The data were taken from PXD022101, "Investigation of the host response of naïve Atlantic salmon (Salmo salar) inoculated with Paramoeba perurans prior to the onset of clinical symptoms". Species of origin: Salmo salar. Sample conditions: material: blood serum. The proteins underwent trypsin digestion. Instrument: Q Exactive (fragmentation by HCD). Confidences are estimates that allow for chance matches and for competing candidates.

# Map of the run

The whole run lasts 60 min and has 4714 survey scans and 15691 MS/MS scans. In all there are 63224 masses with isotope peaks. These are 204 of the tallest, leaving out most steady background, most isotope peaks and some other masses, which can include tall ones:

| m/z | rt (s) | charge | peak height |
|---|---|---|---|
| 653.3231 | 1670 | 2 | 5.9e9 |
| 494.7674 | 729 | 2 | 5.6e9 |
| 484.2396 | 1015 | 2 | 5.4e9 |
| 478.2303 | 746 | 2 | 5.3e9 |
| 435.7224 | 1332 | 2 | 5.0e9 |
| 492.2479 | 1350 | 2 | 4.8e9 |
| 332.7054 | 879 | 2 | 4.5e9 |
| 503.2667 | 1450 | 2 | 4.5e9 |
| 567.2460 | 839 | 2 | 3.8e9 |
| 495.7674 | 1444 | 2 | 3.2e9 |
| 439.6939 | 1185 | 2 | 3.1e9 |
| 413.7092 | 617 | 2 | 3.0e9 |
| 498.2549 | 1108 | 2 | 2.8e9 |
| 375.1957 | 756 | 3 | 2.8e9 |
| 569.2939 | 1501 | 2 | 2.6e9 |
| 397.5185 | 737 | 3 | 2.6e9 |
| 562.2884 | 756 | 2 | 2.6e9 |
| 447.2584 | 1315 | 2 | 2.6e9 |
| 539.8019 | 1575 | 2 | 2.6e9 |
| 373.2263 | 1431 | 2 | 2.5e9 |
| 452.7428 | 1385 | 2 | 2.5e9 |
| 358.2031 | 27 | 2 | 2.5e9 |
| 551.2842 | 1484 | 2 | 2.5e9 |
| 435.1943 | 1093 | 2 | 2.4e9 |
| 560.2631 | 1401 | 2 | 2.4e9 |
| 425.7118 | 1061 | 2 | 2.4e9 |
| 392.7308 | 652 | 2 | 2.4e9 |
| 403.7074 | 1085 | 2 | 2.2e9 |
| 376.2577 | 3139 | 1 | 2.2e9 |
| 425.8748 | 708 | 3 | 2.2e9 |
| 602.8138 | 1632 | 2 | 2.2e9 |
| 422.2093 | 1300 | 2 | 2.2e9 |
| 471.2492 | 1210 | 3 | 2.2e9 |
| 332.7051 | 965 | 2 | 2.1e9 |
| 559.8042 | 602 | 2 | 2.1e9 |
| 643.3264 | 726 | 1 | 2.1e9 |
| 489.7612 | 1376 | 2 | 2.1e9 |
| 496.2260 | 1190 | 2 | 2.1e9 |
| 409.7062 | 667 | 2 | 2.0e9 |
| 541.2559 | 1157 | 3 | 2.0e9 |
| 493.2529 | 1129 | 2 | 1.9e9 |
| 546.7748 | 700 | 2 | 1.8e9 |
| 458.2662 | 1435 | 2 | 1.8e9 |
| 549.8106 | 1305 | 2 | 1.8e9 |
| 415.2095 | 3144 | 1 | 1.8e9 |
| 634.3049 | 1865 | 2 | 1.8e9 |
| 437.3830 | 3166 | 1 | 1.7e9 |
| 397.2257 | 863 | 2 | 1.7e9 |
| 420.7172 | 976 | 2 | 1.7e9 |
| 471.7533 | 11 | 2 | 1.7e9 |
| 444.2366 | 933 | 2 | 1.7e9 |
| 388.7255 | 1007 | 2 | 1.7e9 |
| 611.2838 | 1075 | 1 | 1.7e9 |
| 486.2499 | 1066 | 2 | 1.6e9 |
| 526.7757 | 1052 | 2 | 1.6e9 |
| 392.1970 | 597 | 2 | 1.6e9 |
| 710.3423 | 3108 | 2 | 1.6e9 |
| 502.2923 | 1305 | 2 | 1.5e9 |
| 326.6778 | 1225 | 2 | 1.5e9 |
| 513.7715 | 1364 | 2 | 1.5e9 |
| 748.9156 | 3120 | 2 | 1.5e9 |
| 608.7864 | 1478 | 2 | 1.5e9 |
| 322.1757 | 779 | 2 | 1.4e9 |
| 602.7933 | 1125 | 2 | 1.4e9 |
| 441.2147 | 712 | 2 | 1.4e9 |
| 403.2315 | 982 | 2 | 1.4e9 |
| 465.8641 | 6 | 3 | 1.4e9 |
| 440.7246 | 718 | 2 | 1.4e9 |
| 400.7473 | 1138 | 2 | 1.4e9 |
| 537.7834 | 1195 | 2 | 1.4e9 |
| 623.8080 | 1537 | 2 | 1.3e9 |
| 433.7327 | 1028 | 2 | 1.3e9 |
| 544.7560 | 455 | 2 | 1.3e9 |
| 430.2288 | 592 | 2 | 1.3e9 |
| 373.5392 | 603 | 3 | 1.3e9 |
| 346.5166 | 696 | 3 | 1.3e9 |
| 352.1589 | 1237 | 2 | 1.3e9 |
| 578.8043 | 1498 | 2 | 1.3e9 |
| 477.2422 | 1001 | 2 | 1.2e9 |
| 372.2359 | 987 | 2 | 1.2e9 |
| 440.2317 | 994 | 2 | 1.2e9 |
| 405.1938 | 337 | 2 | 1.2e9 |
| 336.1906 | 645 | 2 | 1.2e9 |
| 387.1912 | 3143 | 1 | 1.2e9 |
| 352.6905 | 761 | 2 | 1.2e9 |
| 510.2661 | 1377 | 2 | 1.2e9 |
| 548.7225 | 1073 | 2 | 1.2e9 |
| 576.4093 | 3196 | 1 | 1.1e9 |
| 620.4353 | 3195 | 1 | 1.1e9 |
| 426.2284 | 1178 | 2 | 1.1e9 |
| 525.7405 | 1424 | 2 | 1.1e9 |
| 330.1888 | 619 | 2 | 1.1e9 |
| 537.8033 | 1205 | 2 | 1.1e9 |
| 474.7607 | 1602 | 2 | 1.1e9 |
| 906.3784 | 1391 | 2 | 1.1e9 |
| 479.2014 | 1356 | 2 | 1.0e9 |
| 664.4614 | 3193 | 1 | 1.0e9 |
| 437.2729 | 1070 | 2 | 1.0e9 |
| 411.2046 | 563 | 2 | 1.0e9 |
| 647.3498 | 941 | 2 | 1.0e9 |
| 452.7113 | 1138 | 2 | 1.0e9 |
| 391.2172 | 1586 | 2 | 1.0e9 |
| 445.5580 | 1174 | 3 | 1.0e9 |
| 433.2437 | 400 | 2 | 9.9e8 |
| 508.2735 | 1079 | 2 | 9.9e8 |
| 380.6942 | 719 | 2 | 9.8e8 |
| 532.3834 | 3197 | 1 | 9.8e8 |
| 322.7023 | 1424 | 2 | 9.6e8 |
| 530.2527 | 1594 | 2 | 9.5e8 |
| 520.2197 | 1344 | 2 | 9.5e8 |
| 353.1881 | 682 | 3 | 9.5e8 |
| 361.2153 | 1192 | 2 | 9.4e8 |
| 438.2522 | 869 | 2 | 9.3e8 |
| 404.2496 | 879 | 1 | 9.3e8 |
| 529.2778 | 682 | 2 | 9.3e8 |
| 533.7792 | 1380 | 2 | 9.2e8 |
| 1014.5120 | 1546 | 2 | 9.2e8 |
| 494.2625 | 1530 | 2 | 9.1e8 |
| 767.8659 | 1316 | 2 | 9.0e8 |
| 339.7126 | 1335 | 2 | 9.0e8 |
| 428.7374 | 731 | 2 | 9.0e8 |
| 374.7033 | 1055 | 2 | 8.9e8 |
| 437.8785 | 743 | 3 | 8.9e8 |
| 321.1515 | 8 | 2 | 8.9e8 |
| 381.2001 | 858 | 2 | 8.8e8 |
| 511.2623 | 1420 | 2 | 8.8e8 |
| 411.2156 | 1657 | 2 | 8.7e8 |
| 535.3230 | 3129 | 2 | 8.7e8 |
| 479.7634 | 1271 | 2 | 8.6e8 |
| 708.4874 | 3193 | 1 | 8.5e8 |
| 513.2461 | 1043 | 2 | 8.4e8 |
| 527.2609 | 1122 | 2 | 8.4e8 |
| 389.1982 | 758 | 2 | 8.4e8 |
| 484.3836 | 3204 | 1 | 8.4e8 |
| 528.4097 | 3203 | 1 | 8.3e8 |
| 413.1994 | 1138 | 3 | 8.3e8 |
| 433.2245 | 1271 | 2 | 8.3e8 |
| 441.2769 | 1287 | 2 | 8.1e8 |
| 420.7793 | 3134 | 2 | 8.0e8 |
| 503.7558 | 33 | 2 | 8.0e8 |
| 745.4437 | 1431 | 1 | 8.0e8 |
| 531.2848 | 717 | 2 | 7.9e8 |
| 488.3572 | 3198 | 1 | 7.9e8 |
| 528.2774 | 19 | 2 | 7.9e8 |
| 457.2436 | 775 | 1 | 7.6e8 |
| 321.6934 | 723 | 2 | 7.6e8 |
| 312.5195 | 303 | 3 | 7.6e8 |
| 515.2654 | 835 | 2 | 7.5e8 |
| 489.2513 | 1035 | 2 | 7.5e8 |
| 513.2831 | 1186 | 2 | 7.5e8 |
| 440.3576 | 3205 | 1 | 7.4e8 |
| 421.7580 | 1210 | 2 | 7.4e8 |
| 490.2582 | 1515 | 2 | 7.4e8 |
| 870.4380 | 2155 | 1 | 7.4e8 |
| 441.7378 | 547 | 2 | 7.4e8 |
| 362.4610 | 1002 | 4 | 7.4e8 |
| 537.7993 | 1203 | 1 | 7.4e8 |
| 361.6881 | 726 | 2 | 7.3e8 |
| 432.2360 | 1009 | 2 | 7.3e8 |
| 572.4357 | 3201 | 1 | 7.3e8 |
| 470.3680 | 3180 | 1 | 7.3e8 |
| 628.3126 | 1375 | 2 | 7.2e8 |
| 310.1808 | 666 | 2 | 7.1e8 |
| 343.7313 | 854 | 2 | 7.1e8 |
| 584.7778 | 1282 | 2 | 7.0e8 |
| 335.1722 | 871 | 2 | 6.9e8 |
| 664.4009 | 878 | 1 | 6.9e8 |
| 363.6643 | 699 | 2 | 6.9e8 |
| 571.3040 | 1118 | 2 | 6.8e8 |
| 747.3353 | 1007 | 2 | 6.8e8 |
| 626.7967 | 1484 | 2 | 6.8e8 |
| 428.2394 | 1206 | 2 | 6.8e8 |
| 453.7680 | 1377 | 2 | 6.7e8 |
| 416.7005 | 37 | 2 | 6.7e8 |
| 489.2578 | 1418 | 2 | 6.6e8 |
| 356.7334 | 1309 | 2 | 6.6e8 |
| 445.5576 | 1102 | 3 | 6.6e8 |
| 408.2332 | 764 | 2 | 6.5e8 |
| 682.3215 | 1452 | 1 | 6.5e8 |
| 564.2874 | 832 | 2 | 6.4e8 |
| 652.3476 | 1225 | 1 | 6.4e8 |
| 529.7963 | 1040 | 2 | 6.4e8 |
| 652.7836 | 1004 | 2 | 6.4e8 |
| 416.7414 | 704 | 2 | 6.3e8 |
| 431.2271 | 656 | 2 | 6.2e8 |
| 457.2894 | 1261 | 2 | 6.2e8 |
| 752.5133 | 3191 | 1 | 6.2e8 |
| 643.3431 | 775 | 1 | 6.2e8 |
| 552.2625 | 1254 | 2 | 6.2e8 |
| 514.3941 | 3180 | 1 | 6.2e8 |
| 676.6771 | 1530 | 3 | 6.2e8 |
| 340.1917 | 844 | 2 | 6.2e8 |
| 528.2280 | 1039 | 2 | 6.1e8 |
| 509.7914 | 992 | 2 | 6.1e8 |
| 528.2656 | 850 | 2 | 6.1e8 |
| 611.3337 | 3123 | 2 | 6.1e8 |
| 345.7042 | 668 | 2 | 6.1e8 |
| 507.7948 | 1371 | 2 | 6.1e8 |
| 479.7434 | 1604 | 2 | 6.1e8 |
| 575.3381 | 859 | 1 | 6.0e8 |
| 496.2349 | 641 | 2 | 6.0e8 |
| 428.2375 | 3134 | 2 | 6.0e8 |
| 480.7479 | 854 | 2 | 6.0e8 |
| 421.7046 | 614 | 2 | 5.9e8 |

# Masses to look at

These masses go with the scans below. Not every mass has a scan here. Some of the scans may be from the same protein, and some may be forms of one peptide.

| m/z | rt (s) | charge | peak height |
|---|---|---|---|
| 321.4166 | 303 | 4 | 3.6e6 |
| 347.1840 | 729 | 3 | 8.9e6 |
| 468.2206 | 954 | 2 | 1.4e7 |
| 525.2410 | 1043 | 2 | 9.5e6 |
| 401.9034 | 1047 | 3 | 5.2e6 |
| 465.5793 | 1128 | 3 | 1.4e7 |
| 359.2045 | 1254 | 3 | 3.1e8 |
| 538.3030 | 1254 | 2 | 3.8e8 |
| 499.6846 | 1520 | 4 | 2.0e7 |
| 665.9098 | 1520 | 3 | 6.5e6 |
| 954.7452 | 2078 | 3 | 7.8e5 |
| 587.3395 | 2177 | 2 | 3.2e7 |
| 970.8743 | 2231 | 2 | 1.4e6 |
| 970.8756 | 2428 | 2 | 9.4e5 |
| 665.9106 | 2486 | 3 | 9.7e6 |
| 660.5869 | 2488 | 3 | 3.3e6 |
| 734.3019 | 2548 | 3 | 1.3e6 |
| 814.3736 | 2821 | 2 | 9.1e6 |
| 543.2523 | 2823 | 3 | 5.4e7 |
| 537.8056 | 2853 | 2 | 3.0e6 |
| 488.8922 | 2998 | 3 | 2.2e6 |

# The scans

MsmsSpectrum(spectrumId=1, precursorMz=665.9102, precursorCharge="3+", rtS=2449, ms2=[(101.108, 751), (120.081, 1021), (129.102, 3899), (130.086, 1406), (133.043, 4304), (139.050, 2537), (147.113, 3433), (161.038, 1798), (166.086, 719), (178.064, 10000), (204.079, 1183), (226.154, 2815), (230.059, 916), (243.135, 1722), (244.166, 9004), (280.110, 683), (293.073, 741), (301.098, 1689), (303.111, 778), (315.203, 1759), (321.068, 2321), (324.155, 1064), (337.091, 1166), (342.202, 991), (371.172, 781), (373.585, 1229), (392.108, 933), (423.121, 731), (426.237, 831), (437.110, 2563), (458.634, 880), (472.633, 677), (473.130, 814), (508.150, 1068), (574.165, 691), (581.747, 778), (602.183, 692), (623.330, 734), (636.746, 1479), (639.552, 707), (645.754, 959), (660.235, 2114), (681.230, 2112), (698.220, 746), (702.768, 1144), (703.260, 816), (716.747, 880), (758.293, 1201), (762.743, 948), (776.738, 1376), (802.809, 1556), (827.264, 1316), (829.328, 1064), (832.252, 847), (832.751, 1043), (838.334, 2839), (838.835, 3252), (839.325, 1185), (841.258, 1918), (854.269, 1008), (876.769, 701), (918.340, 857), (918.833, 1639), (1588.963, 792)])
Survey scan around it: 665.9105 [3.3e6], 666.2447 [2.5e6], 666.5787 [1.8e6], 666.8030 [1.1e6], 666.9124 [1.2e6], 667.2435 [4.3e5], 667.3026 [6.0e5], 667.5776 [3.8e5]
Matched peaks: 101.108 immonium K, 120.081 immonium F, 129.102 y1-H2O, 130.086 y1-NH3, 133.043 a1, 147.113 y1, 226.154 y2-H2O, 244.166 y2, 293.073 a2, 303.111 int. C[Carbamidomethyl]AA, 315.203 y3, 321.068 b2, 392.108 b3, 426.237 y4-H2O, 660.235 precursor-NH3+++, 702.768 y12++, 758.293 y13-H2O++, 802.809 y14++, 829.328 y15-H2O++, 838.334 y15++, 838.835 y15++ M+1, 918.340 y16++
Proposed peptides: {"C[Carbamidomethyl]C[Carbamidomethyl]AAEDQAAC[Carbamidomethyl]FTEEAPK with a calcium ion in place of two protons (+37.947 Da); the site is not settled": "40%"}

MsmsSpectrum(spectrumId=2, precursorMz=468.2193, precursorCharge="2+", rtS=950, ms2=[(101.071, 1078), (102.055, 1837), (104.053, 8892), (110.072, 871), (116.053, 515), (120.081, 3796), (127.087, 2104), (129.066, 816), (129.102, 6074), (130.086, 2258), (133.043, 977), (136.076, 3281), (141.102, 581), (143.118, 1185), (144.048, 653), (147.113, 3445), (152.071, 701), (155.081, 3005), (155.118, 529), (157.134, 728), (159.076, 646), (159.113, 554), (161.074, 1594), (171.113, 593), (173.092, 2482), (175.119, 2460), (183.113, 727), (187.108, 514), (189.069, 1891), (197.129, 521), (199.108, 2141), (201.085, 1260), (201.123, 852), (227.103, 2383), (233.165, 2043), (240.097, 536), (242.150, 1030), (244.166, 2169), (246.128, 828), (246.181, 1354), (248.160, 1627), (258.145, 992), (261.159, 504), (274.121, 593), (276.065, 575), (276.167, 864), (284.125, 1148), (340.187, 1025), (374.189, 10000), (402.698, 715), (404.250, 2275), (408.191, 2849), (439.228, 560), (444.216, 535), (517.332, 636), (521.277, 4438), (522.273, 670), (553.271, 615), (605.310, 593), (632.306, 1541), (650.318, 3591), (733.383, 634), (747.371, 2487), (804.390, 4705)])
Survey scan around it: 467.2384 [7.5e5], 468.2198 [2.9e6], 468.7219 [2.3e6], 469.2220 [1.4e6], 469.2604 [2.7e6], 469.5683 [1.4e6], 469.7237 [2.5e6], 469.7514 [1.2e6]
Matched peaks: 102.055 immonium E, 104.053 immonium M, 127.087 int. GP-CO, 129.102 y1-H2O, 130.086 y1-NH3, 133.043 immonium C(cam), 147.113 y1, 155.081 int. GP, 161.074 a2, 189.069 b2, 199.108 int. PE-CO, 227.103 int. PE, 246.128 int. LC[Carbamidomethyl]-CO, 248.160 y2, 274.121 int. LC[Carbamidomethyl], 284.125 int. GPE, 340.187 int. PEL, 374.189 y6++, 402.698 y7++, 408.191 y3, 521.277 y4, 632.306 y5-H2O, 650.318 y5, 747.371 y6, 804.390 y7
Proposed peptides: {"MGPELC[Carbamidomethyl]TK": "99%"}

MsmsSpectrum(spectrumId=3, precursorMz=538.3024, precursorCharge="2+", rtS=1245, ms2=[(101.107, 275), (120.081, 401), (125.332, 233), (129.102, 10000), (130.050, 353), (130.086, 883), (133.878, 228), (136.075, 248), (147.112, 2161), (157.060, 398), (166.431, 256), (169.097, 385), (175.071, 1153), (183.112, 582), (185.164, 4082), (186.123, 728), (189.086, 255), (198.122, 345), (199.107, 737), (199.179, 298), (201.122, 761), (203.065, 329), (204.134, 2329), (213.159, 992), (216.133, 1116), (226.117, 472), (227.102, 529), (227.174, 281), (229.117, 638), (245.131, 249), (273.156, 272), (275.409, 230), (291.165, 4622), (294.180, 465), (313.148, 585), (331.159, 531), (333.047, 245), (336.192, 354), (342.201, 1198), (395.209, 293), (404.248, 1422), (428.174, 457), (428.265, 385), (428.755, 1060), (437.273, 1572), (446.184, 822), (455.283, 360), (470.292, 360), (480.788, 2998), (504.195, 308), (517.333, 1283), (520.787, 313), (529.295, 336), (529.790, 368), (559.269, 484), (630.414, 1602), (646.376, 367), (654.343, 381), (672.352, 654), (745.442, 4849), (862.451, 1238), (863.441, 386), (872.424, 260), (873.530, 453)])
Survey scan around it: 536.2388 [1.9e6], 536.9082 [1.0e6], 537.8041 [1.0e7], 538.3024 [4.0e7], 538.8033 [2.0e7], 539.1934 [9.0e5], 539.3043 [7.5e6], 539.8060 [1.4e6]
Matched peaks: 101.107 immonium K, 129.102 y1-H2O, 130.086 y1-NH3, 147.112 y1, 175.071 a2, 183.112 int. LS-H2O, 186.123 y2-H2O, 198.122 int. SK-H2O, 199.179 int. LL-CO, 201.122 int. LS, 203.065 b2, 204.134 y2, 216.133 int. SK, 227.174 int. LL, 229.117 int. DL, 273.156 y3-H2O, 291.165 y3, 313.148 b3-H2O, 331.159 b3, 342.201 int. DLL, 404.248 y4, 428.174 b4-H2O, 428.265 y8-H2O++, 428.755 y8-NH3++, 437.273 y8++, 446.184 b4, 455.283 int. DLLL, 470.292 int. KDLL, 480.788 y9++, 517.333 y5, 529.295 precursor-H2O++, 529.790 precursor-NH3++, 559.269 b5, 630.414 y6, 654.343 b6-H2O, 672.352 b6, 745.442 y7, 873.530 y8
Proposed peptides: {"DSKDLLLSGK": "99%"}

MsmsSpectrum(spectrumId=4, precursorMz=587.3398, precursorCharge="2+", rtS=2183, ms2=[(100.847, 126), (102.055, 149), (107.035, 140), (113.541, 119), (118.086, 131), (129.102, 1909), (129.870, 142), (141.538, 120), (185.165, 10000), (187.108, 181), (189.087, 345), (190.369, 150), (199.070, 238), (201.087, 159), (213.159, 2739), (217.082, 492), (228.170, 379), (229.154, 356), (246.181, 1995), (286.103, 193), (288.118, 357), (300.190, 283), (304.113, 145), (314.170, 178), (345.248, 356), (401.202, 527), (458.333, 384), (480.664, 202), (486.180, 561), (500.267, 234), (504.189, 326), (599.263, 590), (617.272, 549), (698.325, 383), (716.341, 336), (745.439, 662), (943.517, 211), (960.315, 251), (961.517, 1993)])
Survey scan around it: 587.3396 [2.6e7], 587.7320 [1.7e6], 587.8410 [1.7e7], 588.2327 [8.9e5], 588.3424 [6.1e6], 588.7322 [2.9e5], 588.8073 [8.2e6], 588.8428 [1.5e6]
Matched peaks: 102.055 immonium E, 118.086 y1, 185.165 a2, 187.108 int. VS, 189.087 int. SE-CO, 199.070 int. SE-H2O, 201.087 int. AE, 213.159 b2, 217.082 int. SE, 228.170 y2-H2O, 229.154 y2-NH3, 246.181 y2, 286.103 int. SES-H2O, 288.118 int. ESA, 300.190 b3, 304.113 int. SES, 314.170 int. AEL, 345.248 y3, 401.202 int. SAEL, 458.333 y4, 698.325 b7-H2O, 716.341 b7, 745.439 y7, 943.517 y9-H2O, 961.517 y9
Proposed peptides: {"LVSESAELVKV": "99%"}

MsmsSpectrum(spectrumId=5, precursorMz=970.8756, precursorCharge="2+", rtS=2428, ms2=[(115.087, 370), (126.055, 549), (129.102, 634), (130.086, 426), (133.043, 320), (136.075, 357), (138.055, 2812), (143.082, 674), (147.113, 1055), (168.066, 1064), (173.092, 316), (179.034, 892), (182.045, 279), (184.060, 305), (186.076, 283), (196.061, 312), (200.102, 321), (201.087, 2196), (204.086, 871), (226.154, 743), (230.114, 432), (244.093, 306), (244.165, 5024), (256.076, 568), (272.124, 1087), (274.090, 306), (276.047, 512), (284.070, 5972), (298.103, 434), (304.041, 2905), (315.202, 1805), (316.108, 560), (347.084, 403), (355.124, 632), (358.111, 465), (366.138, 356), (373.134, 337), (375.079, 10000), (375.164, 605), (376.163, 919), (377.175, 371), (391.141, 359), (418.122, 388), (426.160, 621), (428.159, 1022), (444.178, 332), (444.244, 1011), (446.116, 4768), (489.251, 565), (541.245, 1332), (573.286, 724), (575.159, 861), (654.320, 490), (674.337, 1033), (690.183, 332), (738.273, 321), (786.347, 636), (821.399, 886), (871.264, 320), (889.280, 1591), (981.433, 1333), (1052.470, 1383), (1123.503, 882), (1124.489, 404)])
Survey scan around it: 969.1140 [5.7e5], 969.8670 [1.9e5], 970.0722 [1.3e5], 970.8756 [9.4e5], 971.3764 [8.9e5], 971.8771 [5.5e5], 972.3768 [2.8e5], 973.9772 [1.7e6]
Matched peaks: 115.087 int. AA-CO, 129.102 y1-H2O, 130.086 y1-NH3, 133.043 immonium C(cam), 143.082 int. AA, 147.113 y1, 173.092 int. AE-CO, 200.102 int. QA, 201.087 int. AE, 226.154 y2-H2O, 244.093 int. DQ, 244.165 y2, 272.124 int. AAE, 276.047 a2, 304.041 b2, 315.202 y3, 347.084 a3, 355.124 int. EDQ-H2O, 373.134 int. EDQ, 375.079 b3, 418.122 a4, 444.244 y4, 446.116 b4, 573.286 y5, 575.159 b5, 674.337 y6, 690.183 b6, 821.399 y7, 871.264 b8-H2O, 889.280 b8, 981.433 y8, 1052.470 y9, 1123.503 y10
Proposed peptides: {"C[Pyro-carbamidomethyl]C[Carbamidomethyl]AAEDQAAC[Carbamidomethyl]FTEEAPK": "90%"}

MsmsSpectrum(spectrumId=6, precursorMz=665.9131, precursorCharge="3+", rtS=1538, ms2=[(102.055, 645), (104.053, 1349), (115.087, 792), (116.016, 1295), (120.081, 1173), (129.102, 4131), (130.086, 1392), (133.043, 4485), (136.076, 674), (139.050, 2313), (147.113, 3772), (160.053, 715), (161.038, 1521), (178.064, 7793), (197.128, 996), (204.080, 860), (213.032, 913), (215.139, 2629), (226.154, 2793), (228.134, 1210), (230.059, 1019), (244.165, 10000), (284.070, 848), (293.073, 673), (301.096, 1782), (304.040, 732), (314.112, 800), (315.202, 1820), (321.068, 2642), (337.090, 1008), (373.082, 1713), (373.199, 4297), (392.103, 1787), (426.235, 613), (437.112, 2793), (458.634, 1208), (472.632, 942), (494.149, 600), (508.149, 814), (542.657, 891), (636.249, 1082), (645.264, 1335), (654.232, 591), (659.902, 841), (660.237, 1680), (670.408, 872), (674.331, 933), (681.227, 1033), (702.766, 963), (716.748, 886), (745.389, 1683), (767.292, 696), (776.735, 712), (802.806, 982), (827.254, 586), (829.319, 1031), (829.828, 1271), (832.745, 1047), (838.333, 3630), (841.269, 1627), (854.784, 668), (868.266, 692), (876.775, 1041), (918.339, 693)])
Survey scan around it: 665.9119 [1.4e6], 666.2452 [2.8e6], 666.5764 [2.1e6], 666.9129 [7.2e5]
Compared with scan 5, the neutral mass is about 54.98 Da heavier. Shared peaks include scan 5's y1, y2, y3 and y6.
Matched peaks: 102.055 immonium E, 120.081 immonium F, 129.102 y1-H2O, 130.086 y1-NH3, 133.043 a1, 147.113 y1, 226.154 y2-H2O, 244.165 y2, 293.073 a2, 315.202 y3, 321.068 b2, 392.103 b3, 426.235 y4-H2O, 659.902 precursor-H2O+++, 660.237 precursor-NH3+++, 674.331 y6, 702.766 y12++, 767.292 y13++, 802.806 y14++, 829.319 y15-H2O++, 829.828 y15-NH3++, 838.333 y15++, 918.339 y16++
Proposed peptides: {"C[Carbamidomethyl]C[Carbamidomethyl]AAEDQAAC[Carbamidomethyl]FTEEAPK + a potassium ion in place of a proton (+37.956 Da) (site open)": "90%"}

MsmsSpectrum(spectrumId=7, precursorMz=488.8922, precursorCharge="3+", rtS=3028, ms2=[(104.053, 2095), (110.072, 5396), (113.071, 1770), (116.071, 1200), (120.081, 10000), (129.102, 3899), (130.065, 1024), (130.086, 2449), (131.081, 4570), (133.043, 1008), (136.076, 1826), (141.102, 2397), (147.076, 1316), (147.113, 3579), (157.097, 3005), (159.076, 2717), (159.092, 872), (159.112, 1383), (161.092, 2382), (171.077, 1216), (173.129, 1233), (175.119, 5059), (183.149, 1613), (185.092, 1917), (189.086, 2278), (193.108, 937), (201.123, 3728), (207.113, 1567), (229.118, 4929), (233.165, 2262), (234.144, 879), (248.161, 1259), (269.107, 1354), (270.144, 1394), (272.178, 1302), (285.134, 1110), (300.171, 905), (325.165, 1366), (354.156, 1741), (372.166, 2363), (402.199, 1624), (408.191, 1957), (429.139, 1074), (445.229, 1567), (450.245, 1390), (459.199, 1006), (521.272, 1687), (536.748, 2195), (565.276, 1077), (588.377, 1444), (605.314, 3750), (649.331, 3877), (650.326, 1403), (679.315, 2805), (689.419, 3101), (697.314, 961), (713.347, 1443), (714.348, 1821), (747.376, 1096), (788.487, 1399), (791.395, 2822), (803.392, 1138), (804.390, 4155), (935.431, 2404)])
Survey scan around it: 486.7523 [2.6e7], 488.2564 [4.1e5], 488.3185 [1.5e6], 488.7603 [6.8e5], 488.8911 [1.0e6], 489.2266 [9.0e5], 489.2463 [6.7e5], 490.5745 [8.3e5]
Compared with scan 2, this peptide measures about 529.23 Da heavier. The peaks in common include that scan's y1, y2, y3, y4, y6 and y7.
Matched peaks: 104.053 immonium M, 110.072 immonium H, 116.071 y2-NH3++, 120.081 immonium F, 129.102 y1-H2O, 130.086 y1-NH3, 131.081 a2, 133.043 immonium C(cam), 147.113 y1, 159.076 b2, 248.161 y2, 354.156 int. SFH-H2O, 372.166 int. SFH, 408.191 y3, 459.199 int. SSFH, 521.272 y4, 536.748 y9++, 697.314 y12++, 747.376 y6, 804.390 y7, 935.431 y8
Proposed peptides: {"ASSFHMGPELC[Carbamidomethyl]TK": "99%"}

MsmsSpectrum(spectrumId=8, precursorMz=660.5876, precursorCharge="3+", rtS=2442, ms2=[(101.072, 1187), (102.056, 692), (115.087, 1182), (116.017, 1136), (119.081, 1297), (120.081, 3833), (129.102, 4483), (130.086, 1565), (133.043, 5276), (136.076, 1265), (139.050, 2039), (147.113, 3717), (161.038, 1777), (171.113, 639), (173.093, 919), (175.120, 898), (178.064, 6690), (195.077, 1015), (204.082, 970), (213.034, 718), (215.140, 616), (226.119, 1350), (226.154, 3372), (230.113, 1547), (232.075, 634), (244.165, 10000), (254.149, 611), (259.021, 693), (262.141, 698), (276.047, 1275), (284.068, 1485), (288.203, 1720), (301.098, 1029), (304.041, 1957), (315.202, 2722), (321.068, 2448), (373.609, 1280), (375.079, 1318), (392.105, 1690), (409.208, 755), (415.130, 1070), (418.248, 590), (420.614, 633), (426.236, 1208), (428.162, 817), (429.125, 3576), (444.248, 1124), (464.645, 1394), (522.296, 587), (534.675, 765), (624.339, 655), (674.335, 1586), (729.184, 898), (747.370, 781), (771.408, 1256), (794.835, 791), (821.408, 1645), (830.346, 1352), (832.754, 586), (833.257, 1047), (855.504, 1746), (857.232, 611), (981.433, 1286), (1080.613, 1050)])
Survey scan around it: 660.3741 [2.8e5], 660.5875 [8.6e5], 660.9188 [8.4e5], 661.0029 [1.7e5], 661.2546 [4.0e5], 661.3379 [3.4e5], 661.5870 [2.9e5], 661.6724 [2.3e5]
Against scan 6, the neutral mass is about 15.98 Da lighter. Shared peaks include that scan's b2, b3, y1, y2, y3 and y6. Moved by the same mass, divided by the ion's charge: scan 6's y14++ to 794.835, y15++ to 830.346.
Matched peaks: 101.072 immonium Q, 102.056 immonium E, 120.081 immonium F, 129.102 y1-H2O, 130.086 y1-NH3, 133.043 a1, 147.113 y1, 226.154 y2-H2O, 244.165 y2, 315.202 y3, 321.068 b2, 392.105 b3, 426.236 y4-H2O, 444.248 y4, 674.335 y6, 794.835 y14++, 821.408 y7, 830.346 y15++, 981.433 y8
Proposed peptides: {"C[Carbamidomethyl]C[Carbamidomethyl]AAEDQAAC[Carbamidomethyl]FTEEAPK with a sodium ion in place of a proton (+21.982 Da) (unlocalised)": "90%"}

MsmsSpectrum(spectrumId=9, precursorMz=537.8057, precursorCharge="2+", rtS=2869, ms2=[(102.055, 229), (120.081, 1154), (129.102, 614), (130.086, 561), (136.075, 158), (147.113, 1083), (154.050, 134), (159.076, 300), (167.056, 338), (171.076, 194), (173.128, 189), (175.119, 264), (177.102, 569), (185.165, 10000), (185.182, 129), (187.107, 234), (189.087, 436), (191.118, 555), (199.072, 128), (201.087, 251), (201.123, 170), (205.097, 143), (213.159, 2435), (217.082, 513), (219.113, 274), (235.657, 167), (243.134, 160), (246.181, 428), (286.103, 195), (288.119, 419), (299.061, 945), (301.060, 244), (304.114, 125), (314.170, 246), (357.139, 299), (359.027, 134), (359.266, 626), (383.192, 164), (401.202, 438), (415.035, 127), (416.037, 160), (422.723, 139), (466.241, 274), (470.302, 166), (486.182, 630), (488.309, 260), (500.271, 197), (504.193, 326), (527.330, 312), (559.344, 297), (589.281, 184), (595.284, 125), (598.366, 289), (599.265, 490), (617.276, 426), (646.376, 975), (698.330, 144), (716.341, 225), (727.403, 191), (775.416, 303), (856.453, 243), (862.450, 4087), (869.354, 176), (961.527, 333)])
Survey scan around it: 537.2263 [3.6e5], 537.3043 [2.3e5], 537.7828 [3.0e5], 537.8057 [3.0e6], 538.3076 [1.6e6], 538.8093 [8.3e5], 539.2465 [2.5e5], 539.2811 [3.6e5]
Against scan 4, this peptide measures about 99.07 Da lighter. Shared peaks include scan 4's b2 and b7. Shifted by that mass: scan 4's y2 to 147.113 (y1 here), y3 to 246.181 (y2 here), y4 to 359.266 (y3 here), y7 to 646.376 (y6 here), y9 to 862.450 (y8 here).
Matched peaks: 102.055 immonium E, 129.102 y1-H2O, 130.086 y1-NH3, 147.113 y1, 159.076 int. SA, 185.165 a2, 187.107 int. VS, 189.087 int. SE-CO, 199.072 int. SE-H2O, 201.087 int. AE, 213.159 b2, 217.082 int. SE, 243.134 int. EL, 246.181 y2, 286.103 int. SES-H2O, 288.119 int. ESA, 304.114 int. SES, 314.170 int. AEL, 359.266 y3, 401.202 int. SAEL, 422.723 y8-H2O++, 488.309 y4, 559.344 y5, 646.376 y6, 698.330 b7-H2O, 716.341 b7, 775.416 y7, 862.450 y8, 961.527 y9
Proposed peptides: {"LVSESAELVK": "99%"}

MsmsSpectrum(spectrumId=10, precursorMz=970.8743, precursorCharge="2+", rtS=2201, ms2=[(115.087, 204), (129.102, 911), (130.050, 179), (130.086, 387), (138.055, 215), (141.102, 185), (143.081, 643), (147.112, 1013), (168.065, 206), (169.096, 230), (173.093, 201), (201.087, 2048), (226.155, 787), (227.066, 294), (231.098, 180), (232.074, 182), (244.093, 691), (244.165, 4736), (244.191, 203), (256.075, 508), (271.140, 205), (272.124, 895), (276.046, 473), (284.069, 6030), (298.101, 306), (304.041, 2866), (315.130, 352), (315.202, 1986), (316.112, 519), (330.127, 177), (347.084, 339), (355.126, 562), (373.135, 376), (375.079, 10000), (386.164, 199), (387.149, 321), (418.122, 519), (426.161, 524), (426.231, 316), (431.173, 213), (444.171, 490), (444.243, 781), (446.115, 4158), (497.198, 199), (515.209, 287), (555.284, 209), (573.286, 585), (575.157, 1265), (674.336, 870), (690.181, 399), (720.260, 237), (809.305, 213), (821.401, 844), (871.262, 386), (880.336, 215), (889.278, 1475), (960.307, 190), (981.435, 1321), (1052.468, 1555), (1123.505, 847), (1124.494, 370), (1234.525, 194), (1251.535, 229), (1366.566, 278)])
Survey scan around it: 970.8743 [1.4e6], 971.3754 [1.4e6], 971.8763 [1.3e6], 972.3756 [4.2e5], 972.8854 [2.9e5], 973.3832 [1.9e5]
Matched peaks: nothing assigned
Proposed peptides: no peptide assigned

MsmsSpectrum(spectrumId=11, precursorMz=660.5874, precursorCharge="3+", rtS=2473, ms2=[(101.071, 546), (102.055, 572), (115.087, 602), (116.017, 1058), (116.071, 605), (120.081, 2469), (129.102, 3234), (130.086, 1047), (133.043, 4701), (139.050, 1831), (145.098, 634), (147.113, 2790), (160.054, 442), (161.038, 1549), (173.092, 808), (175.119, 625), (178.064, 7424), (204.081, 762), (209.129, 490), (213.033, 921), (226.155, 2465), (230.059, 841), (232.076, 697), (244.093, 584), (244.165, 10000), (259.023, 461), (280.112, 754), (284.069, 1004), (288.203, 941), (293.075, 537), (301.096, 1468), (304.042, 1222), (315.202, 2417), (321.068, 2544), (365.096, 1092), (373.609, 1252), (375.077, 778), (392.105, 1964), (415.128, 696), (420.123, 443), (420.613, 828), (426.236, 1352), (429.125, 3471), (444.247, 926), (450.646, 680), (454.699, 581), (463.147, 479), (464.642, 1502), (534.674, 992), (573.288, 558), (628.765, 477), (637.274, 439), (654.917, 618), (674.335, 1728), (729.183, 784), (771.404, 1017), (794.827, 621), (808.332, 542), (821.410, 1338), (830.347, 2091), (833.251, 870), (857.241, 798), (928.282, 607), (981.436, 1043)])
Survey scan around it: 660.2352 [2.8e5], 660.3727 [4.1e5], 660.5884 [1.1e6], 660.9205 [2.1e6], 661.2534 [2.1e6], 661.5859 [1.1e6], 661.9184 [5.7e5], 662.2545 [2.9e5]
The same precursor as scan 8. The peaks in common include scan 8's y2, y3, y4, y6, y7, y8, y14++ and y15++.
Matched peaks: 101.071 immonium Q, 102.055 immonium E, 120.081 immonium F, 129.102 y1-H2O, 130.086 y1-NH3, 133.043 a1, 147.113 y1, 204.081 int. C[Carbamidomethyl]A-CO, 226.155 y2-H2O, 232.076 int. C[Carbamidomethyl]A, 244.093 int. DQ, 244.165 y2, 293.075 a2, 315.202 y3, 321.068 b2, 392.105 b3, 426.236 y4-H2O, 444.247 y4, 463.147 b4, 573.288 y5, 654.917 precursor-NH3+++, 674.335 y6, 729.183 b6, 794.827 y14++, 821.410 y7, 830.347 y15++, 857.241 b7, 928.282 b8, 981.436 y8
Proposed peptides: {"C[Carbamidomethyl]C[Carbamidomethyl]AAEDQAAC[Carbamidomethyl]FTEEAPK + a sodium ion in place of a proton (+21.982 Da) (site open)": "90%"}

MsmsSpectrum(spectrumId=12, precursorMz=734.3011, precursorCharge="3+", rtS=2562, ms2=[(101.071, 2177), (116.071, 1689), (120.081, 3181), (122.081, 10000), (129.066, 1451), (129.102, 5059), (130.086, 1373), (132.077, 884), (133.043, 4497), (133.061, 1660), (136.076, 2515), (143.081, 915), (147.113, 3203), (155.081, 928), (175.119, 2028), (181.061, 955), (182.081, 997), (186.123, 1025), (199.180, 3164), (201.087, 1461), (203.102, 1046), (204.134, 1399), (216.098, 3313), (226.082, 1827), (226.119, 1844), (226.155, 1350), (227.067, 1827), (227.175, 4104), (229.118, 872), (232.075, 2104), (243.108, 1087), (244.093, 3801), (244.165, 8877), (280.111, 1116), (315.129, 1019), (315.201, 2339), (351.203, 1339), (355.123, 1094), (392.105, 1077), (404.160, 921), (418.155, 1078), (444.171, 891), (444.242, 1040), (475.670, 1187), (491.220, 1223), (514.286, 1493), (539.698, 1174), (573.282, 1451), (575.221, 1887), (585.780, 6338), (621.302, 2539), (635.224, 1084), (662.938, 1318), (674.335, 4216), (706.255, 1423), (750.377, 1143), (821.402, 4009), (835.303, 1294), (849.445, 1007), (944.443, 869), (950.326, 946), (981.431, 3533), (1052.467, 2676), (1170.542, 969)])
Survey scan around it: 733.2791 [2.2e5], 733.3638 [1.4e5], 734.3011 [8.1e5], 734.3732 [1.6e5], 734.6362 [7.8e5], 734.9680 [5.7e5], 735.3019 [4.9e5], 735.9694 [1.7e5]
Compared with scan 6, the neutral mass is about 205.16 Da heavier. Shared peaks include that scan's y1, y2, y3 and y6.
Matched peaks: 101.071 immonium Q, 120.081 immonium F, 129.102 y1-H2O, 130.086 y1-NH3, 133.043 immonium C(cam), 147.113 y1, 226.119 b2-H2O, 226.155 y2-H2O, 244.165 y2, 315.129 int. DQA, 315.201 y3, 392.105 int. C[Carbamidomethyl]C[Carbamidomethyl]A, 404.160 b3, 418.155 b7++, 444.171 int. AEDQ, 444.242 y4, 475.670 b8++, 491.220 y8++, 539.698 b9++, 573.282 y5, 575.221 b10++, 635.224 b5, 674.335 y6, 706.255 b6, 821.402 y7, 835.303 b7, 950.326 b8, 981.431 y8, 1052.467 y9
Proposed peptides: {"DKC[Carbamidomethyl]C[Carbamidomethyl]AAEDQAAC[Carbamidomethyl]FTEEAPK": "99%"}

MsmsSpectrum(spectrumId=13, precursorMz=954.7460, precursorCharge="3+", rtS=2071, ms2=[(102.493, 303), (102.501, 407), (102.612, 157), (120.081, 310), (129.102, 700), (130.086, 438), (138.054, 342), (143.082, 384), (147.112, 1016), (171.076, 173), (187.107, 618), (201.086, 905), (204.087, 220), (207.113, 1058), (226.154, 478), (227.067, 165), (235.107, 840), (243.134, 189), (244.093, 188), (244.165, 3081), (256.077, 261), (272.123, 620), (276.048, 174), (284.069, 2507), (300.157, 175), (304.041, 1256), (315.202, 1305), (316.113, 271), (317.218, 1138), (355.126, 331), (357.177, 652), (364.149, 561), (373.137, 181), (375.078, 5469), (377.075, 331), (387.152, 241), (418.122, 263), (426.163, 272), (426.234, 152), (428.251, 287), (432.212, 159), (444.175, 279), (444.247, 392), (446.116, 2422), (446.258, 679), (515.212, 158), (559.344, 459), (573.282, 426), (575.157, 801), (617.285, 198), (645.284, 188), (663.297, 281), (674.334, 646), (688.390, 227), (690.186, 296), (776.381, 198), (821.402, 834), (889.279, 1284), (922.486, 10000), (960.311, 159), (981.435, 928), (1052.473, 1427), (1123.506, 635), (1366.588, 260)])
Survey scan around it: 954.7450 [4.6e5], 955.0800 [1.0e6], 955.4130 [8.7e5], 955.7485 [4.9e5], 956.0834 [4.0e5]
Matched peaks: 120.081 immonium F, 129.102 y1-H2O, 130.086 y1-NH3, 147.112 y1, 226.154 y2-H2O, 244.165 y2, 272.123 int. AAE, 315.202 y3, 316.113 int. AED, 355.126 int. EDQ-H2O, 373.137 int. EDQ, 387.152 int. AAED, 426.234 y4-H2O, 444.175 int. AEDQ, 444.247 y4, 573.282 y5, 617.285 y11-H2O++, 674.334 y6, 821.402 y7, 981.435 y8, 1052.473 y9, 1123.506 y10
Proposed peptides: {"YHTMKDKC[Carbamidomethyl]C[Carbamidomethyl]AAEDQAAC[Carbamidomethyl]FTEEAPK selected as M+1": "90%"}

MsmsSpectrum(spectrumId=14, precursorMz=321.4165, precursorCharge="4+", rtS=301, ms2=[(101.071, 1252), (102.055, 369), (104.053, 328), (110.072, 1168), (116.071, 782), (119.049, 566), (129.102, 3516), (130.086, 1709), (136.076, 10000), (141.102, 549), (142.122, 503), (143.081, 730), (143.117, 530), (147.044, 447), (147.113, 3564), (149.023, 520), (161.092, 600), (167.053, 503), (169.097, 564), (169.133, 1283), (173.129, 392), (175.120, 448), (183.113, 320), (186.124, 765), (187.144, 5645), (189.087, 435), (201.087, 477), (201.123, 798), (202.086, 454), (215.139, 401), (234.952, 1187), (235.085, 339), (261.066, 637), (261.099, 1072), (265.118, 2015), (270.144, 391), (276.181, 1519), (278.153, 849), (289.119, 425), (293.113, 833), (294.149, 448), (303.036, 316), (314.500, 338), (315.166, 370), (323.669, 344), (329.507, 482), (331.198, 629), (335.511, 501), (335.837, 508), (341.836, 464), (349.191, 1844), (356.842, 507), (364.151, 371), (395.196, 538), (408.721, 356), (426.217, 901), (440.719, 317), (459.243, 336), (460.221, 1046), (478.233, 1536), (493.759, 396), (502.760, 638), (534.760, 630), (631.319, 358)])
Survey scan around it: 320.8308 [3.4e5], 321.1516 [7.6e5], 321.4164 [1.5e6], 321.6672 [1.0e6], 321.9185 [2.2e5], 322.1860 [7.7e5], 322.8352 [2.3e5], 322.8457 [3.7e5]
Matched peaks: 104.053 immonium M, 110.072 immonium H, 129.102 y1-H2O, 130.086 y1-NH3, 136.076 immonium Y, 147.113 y1, 161.092 int. ST-CO, 173.129 int. IS-CO, 183.113 int. IS-H2O, 187.144 a2, 189.087 int. ST, 201.123 int. IS, 215.139 b2, 294.149 y2, 331.198 y3-CH4SO, 356.842 y8+++, 395.196 y3, 408.721 y6-CH4SO++, 440.719 y6++, 502.760 y8-CH4SO++, 534.760 y8++, 631.319 y5-CH4SO
Proposed peptides: {"TISTK[Carbamidomethyl]YHTM[Oxidation]K": "40%", "TISTKYH[Carbamidomethyl]TM[Oxidation]K": "25%"}
Same sequence; the site is what is uncertain.

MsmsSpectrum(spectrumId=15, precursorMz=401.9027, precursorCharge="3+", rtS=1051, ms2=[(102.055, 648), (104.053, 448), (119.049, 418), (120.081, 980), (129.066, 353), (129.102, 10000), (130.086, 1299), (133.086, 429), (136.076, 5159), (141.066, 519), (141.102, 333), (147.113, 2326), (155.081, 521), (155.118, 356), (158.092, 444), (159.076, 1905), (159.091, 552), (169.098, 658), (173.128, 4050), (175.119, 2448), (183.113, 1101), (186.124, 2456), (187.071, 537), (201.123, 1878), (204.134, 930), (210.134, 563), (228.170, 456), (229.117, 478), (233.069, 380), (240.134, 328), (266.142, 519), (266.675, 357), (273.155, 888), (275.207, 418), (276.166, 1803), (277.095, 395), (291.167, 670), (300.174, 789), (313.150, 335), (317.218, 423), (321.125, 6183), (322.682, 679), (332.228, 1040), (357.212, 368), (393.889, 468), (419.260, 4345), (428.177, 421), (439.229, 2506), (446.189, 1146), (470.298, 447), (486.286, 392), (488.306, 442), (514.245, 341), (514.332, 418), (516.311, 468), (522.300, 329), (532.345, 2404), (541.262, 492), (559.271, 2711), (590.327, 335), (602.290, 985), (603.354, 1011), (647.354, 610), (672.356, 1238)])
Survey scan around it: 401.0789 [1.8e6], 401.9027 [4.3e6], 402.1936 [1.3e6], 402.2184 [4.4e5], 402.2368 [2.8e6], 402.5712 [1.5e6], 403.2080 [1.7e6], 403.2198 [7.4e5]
Against scan 3, this peptide measures about 128.10 Da heavier. Shared peaks include scan 3's b4, b5, b6 and y1. Shifted by that mass: scan 3's y2 to 332.228 (y3 here), y3 to 419.260 (y4 here), y4 to 532.345 (y5 here).
Matched peaks: 129.102 y1-H2O, 130.086 y1-NH3, 147.113 y1, 210.134 y4++, 266.675 y5++, 273.155 int. SGK, 275.207 y2, 313.150 b3-H2O, 332.228 y3, 357.212 int. KDL, 419.260 y4, 428.177 b4-H2O, 446.189 b4, 470.298 int. KDLL, 514.332 y5-H2O, 532.345 y5, 541.262 b5-H2O, 559.271 b5, 672.356 b6
Proposed peptides: {"DSKDLLLSGKK": "99%"}

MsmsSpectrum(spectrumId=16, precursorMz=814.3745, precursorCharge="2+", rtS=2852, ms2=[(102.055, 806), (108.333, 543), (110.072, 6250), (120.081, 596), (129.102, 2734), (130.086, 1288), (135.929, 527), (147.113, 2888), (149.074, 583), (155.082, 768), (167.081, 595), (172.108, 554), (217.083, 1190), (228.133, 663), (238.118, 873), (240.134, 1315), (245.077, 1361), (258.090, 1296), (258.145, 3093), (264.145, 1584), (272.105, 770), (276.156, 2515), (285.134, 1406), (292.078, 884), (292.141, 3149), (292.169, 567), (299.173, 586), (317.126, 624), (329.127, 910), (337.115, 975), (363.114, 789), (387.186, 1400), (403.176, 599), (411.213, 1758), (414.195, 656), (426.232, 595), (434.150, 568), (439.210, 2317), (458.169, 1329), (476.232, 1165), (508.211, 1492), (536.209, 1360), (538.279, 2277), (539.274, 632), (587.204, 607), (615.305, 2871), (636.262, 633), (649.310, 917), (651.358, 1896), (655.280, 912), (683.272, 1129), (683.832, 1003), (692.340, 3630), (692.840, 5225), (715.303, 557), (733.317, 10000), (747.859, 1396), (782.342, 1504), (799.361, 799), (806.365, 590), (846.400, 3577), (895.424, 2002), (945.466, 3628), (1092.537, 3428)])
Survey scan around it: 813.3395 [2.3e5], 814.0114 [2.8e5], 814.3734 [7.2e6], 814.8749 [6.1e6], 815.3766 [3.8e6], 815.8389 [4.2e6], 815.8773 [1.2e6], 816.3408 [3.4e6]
Matched peaks: 102.055 immonium E, 110.072 immonium H, 120.081 immonium F, 129.102 y1-H2O, 130.086 y1-NH3, 147.113 y1, 155.082 int. PG, 217.083 a2, 245.077 b2, 258.090 int. PC[Carbamidomethyl], 258.145 y2-H2O, 276.156 y2, 285.134 int. HF, 292.141 int. PGH, 329.127 int. PC[Carbamidomethyl]A, 387.186 y3-H2O, 439.210 b8-H2O++, 458.169 int. PC[Carbamidomethyl]AE, 476.232 y4, 508.211 a5, 536.209 b5, 538.279 int. PGHFV, 615.305 y10++, 636.262 y5, 651.358 int. PGHFVL, 655.280 a6, 683.272 b6, 683.832 y12-NH3++, 692.340 y12++, 692.840 y12++ M+1, 715.303 y6-H2O, 733.317 y6, 747.859 y13-H2O++, 782.342 b7, 846.400 y7, 895.424 b8, 945.466 y8, 1092.537 y9
Proposed peptides: {"DEPGHFVLPC[Carbamidomethyl]AEEK": "99%"}

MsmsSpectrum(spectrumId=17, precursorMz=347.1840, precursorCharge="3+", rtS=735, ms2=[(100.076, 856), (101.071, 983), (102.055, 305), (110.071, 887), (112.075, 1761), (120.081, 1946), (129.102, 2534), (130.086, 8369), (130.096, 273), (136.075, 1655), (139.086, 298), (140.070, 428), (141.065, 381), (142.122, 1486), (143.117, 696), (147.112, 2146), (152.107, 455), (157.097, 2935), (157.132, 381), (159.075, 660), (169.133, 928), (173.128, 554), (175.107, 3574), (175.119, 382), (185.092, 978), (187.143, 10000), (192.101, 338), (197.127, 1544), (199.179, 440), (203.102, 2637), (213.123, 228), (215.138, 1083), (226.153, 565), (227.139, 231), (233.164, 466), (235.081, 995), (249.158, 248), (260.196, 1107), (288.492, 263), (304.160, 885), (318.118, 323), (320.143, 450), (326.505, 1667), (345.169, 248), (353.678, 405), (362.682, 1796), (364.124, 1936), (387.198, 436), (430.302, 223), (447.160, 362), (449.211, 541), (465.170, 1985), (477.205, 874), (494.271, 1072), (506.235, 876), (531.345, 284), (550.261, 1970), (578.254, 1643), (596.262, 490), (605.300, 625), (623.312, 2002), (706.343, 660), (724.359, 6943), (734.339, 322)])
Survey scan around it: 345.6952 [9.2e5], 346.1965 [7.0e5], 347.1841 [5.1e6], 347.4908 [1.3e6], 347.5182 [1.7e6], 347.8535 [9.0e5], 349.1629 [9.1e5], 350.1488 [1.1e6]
Matched peaks: 102.055 immonium E, 110.071 immonium H, 129.102 y1-H2O, 130.086 y1-NH3, 147.112 y1, 175.107 a2, 185.092 b2-H2O, 203.102 b2, 260.196 y2, 353.678 y6-H2O++, 362.682 y6++, 364.124 int. ED[Dehydrated]H, 465.170 int. TED[Dehydrated]H, 477.205 int. ED[Dehydrated]HL, 494.271 y4, 605.300 y5-H2O, 623.312 y5, 706.343 y6-H2O, 724.359 y6
Proposed peptides: {"TTITED[Dehydrated]HLK": "85%"}

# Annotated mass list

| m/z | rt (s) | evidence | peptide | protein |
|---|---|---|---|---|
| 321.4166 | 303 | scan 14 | TISTK[Carbamidomethyl]YHTM[Oxidation]K (only a guess) | alb2 (or a close relative), if the peptide is right |
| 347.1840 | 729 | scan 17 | TTITED[Dehydrated]HLK | alb2 (or a close relative) |
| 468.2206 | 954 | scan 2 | MGPELC[Carbamidomethyl]TK | alb2 (or a close relative) |
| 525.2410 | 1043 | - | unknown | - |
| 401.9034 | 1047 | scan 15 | DSKDLLLSGKK | alb2 (or a close relative) |
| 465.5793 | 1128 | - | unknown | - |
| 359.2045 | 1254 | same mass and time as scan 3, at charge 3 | DSKDLLLSGK | alb2 (or a close relative) |
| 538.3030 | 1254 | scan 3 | DSKDLLLSGK | alb2 (or a close relative) |
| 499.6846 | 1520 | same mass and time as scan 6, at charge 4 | C[Carbamidomethyl]C[Carbamidomethyl]AAEDQAAC[Carbamidomethyl]FTEEAPK + a potassium ion in place of a proton (+37.956 Da) (site open) | alb2 (or a close relative) |
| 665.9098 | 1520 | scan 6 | C[Carbamidomethyl]C[Carbamidomethyl]AAEDQAAC[Carbamidomethyl]FTEEAPK and a potassium ion in place of a proton (+37.956 Da), position not fixed by the fragments | alb2 (or a close relative) |
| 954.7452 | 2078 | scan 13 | YHTMKDKC[Carbamidomethyl]C[Carbamidomethyl]AAEDQAAC[Carbamidomethyl]FTEEAPK selected as M+1 | alb2 |
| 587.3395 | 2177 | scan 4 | LVSESAELVKV | alb2 (or a close relative) |
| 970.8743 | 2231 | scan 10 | unknown | - |
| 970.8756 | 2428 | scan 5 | C[Pyro-carbamidomethyl]C[Carbamidomethyl]AAEDQAAC[Carbamidomethyl]FTEEAPK | alb2 (or a close relative) |
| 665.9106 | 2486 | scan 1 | C[Carbamidomethyl]C[Carbamidomethyl]AAEDQAAC[Carbamidomethyl]FTEEAPK, carrying a calcium ion in place of two protons (+37.947 Da) at an undetermined site (only a guess) | alb2 (or a close relative), if the peptide is right |
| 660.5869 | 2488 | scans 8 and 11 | C[Carbamidomethyl]C[Carbamidomethyl]AAEDQAAC[Carbamidomethyl]FTEEAPK, carrying a sodium ion in place of a proton (+21.982 Da) at an undetermined site | alb2 (or a close relative) |
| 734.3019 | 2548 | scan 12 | DKC[Carbamidomethyl]C[Carbamidomethyl]AAEDQAAC[Carbamidomethyl]FTEEAPK | alb2 |
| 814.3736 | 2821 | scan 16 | DEPGHFVLPC[Carbamidomethyl]AEEK | alb2 |
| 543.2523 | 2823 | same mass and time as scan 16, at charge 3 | DEPGHFVLPC[Carbamidomethyl]AEEK | alb2 |
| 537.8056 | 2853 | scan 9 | LVSESAELVK | alb2 (or a close relative) |
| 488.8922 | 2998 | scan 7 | ASSFHMGPELC[Carbamidomethyl]TK | alb2 (or a close relative) |

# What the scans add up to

- Scans 2, 3, 4, 5, 6, 7, 8, 9, 11, 12, 13, 15, 16 and 17: 11 peptides of Albumin 2 (alb2, Q03156). These scans cover residues 462-475, 527-550, 560-568 and 574-608 of its 608 residues. 8 of the peptides could also come from a close relative. Scans 1 and 14 may belong here too.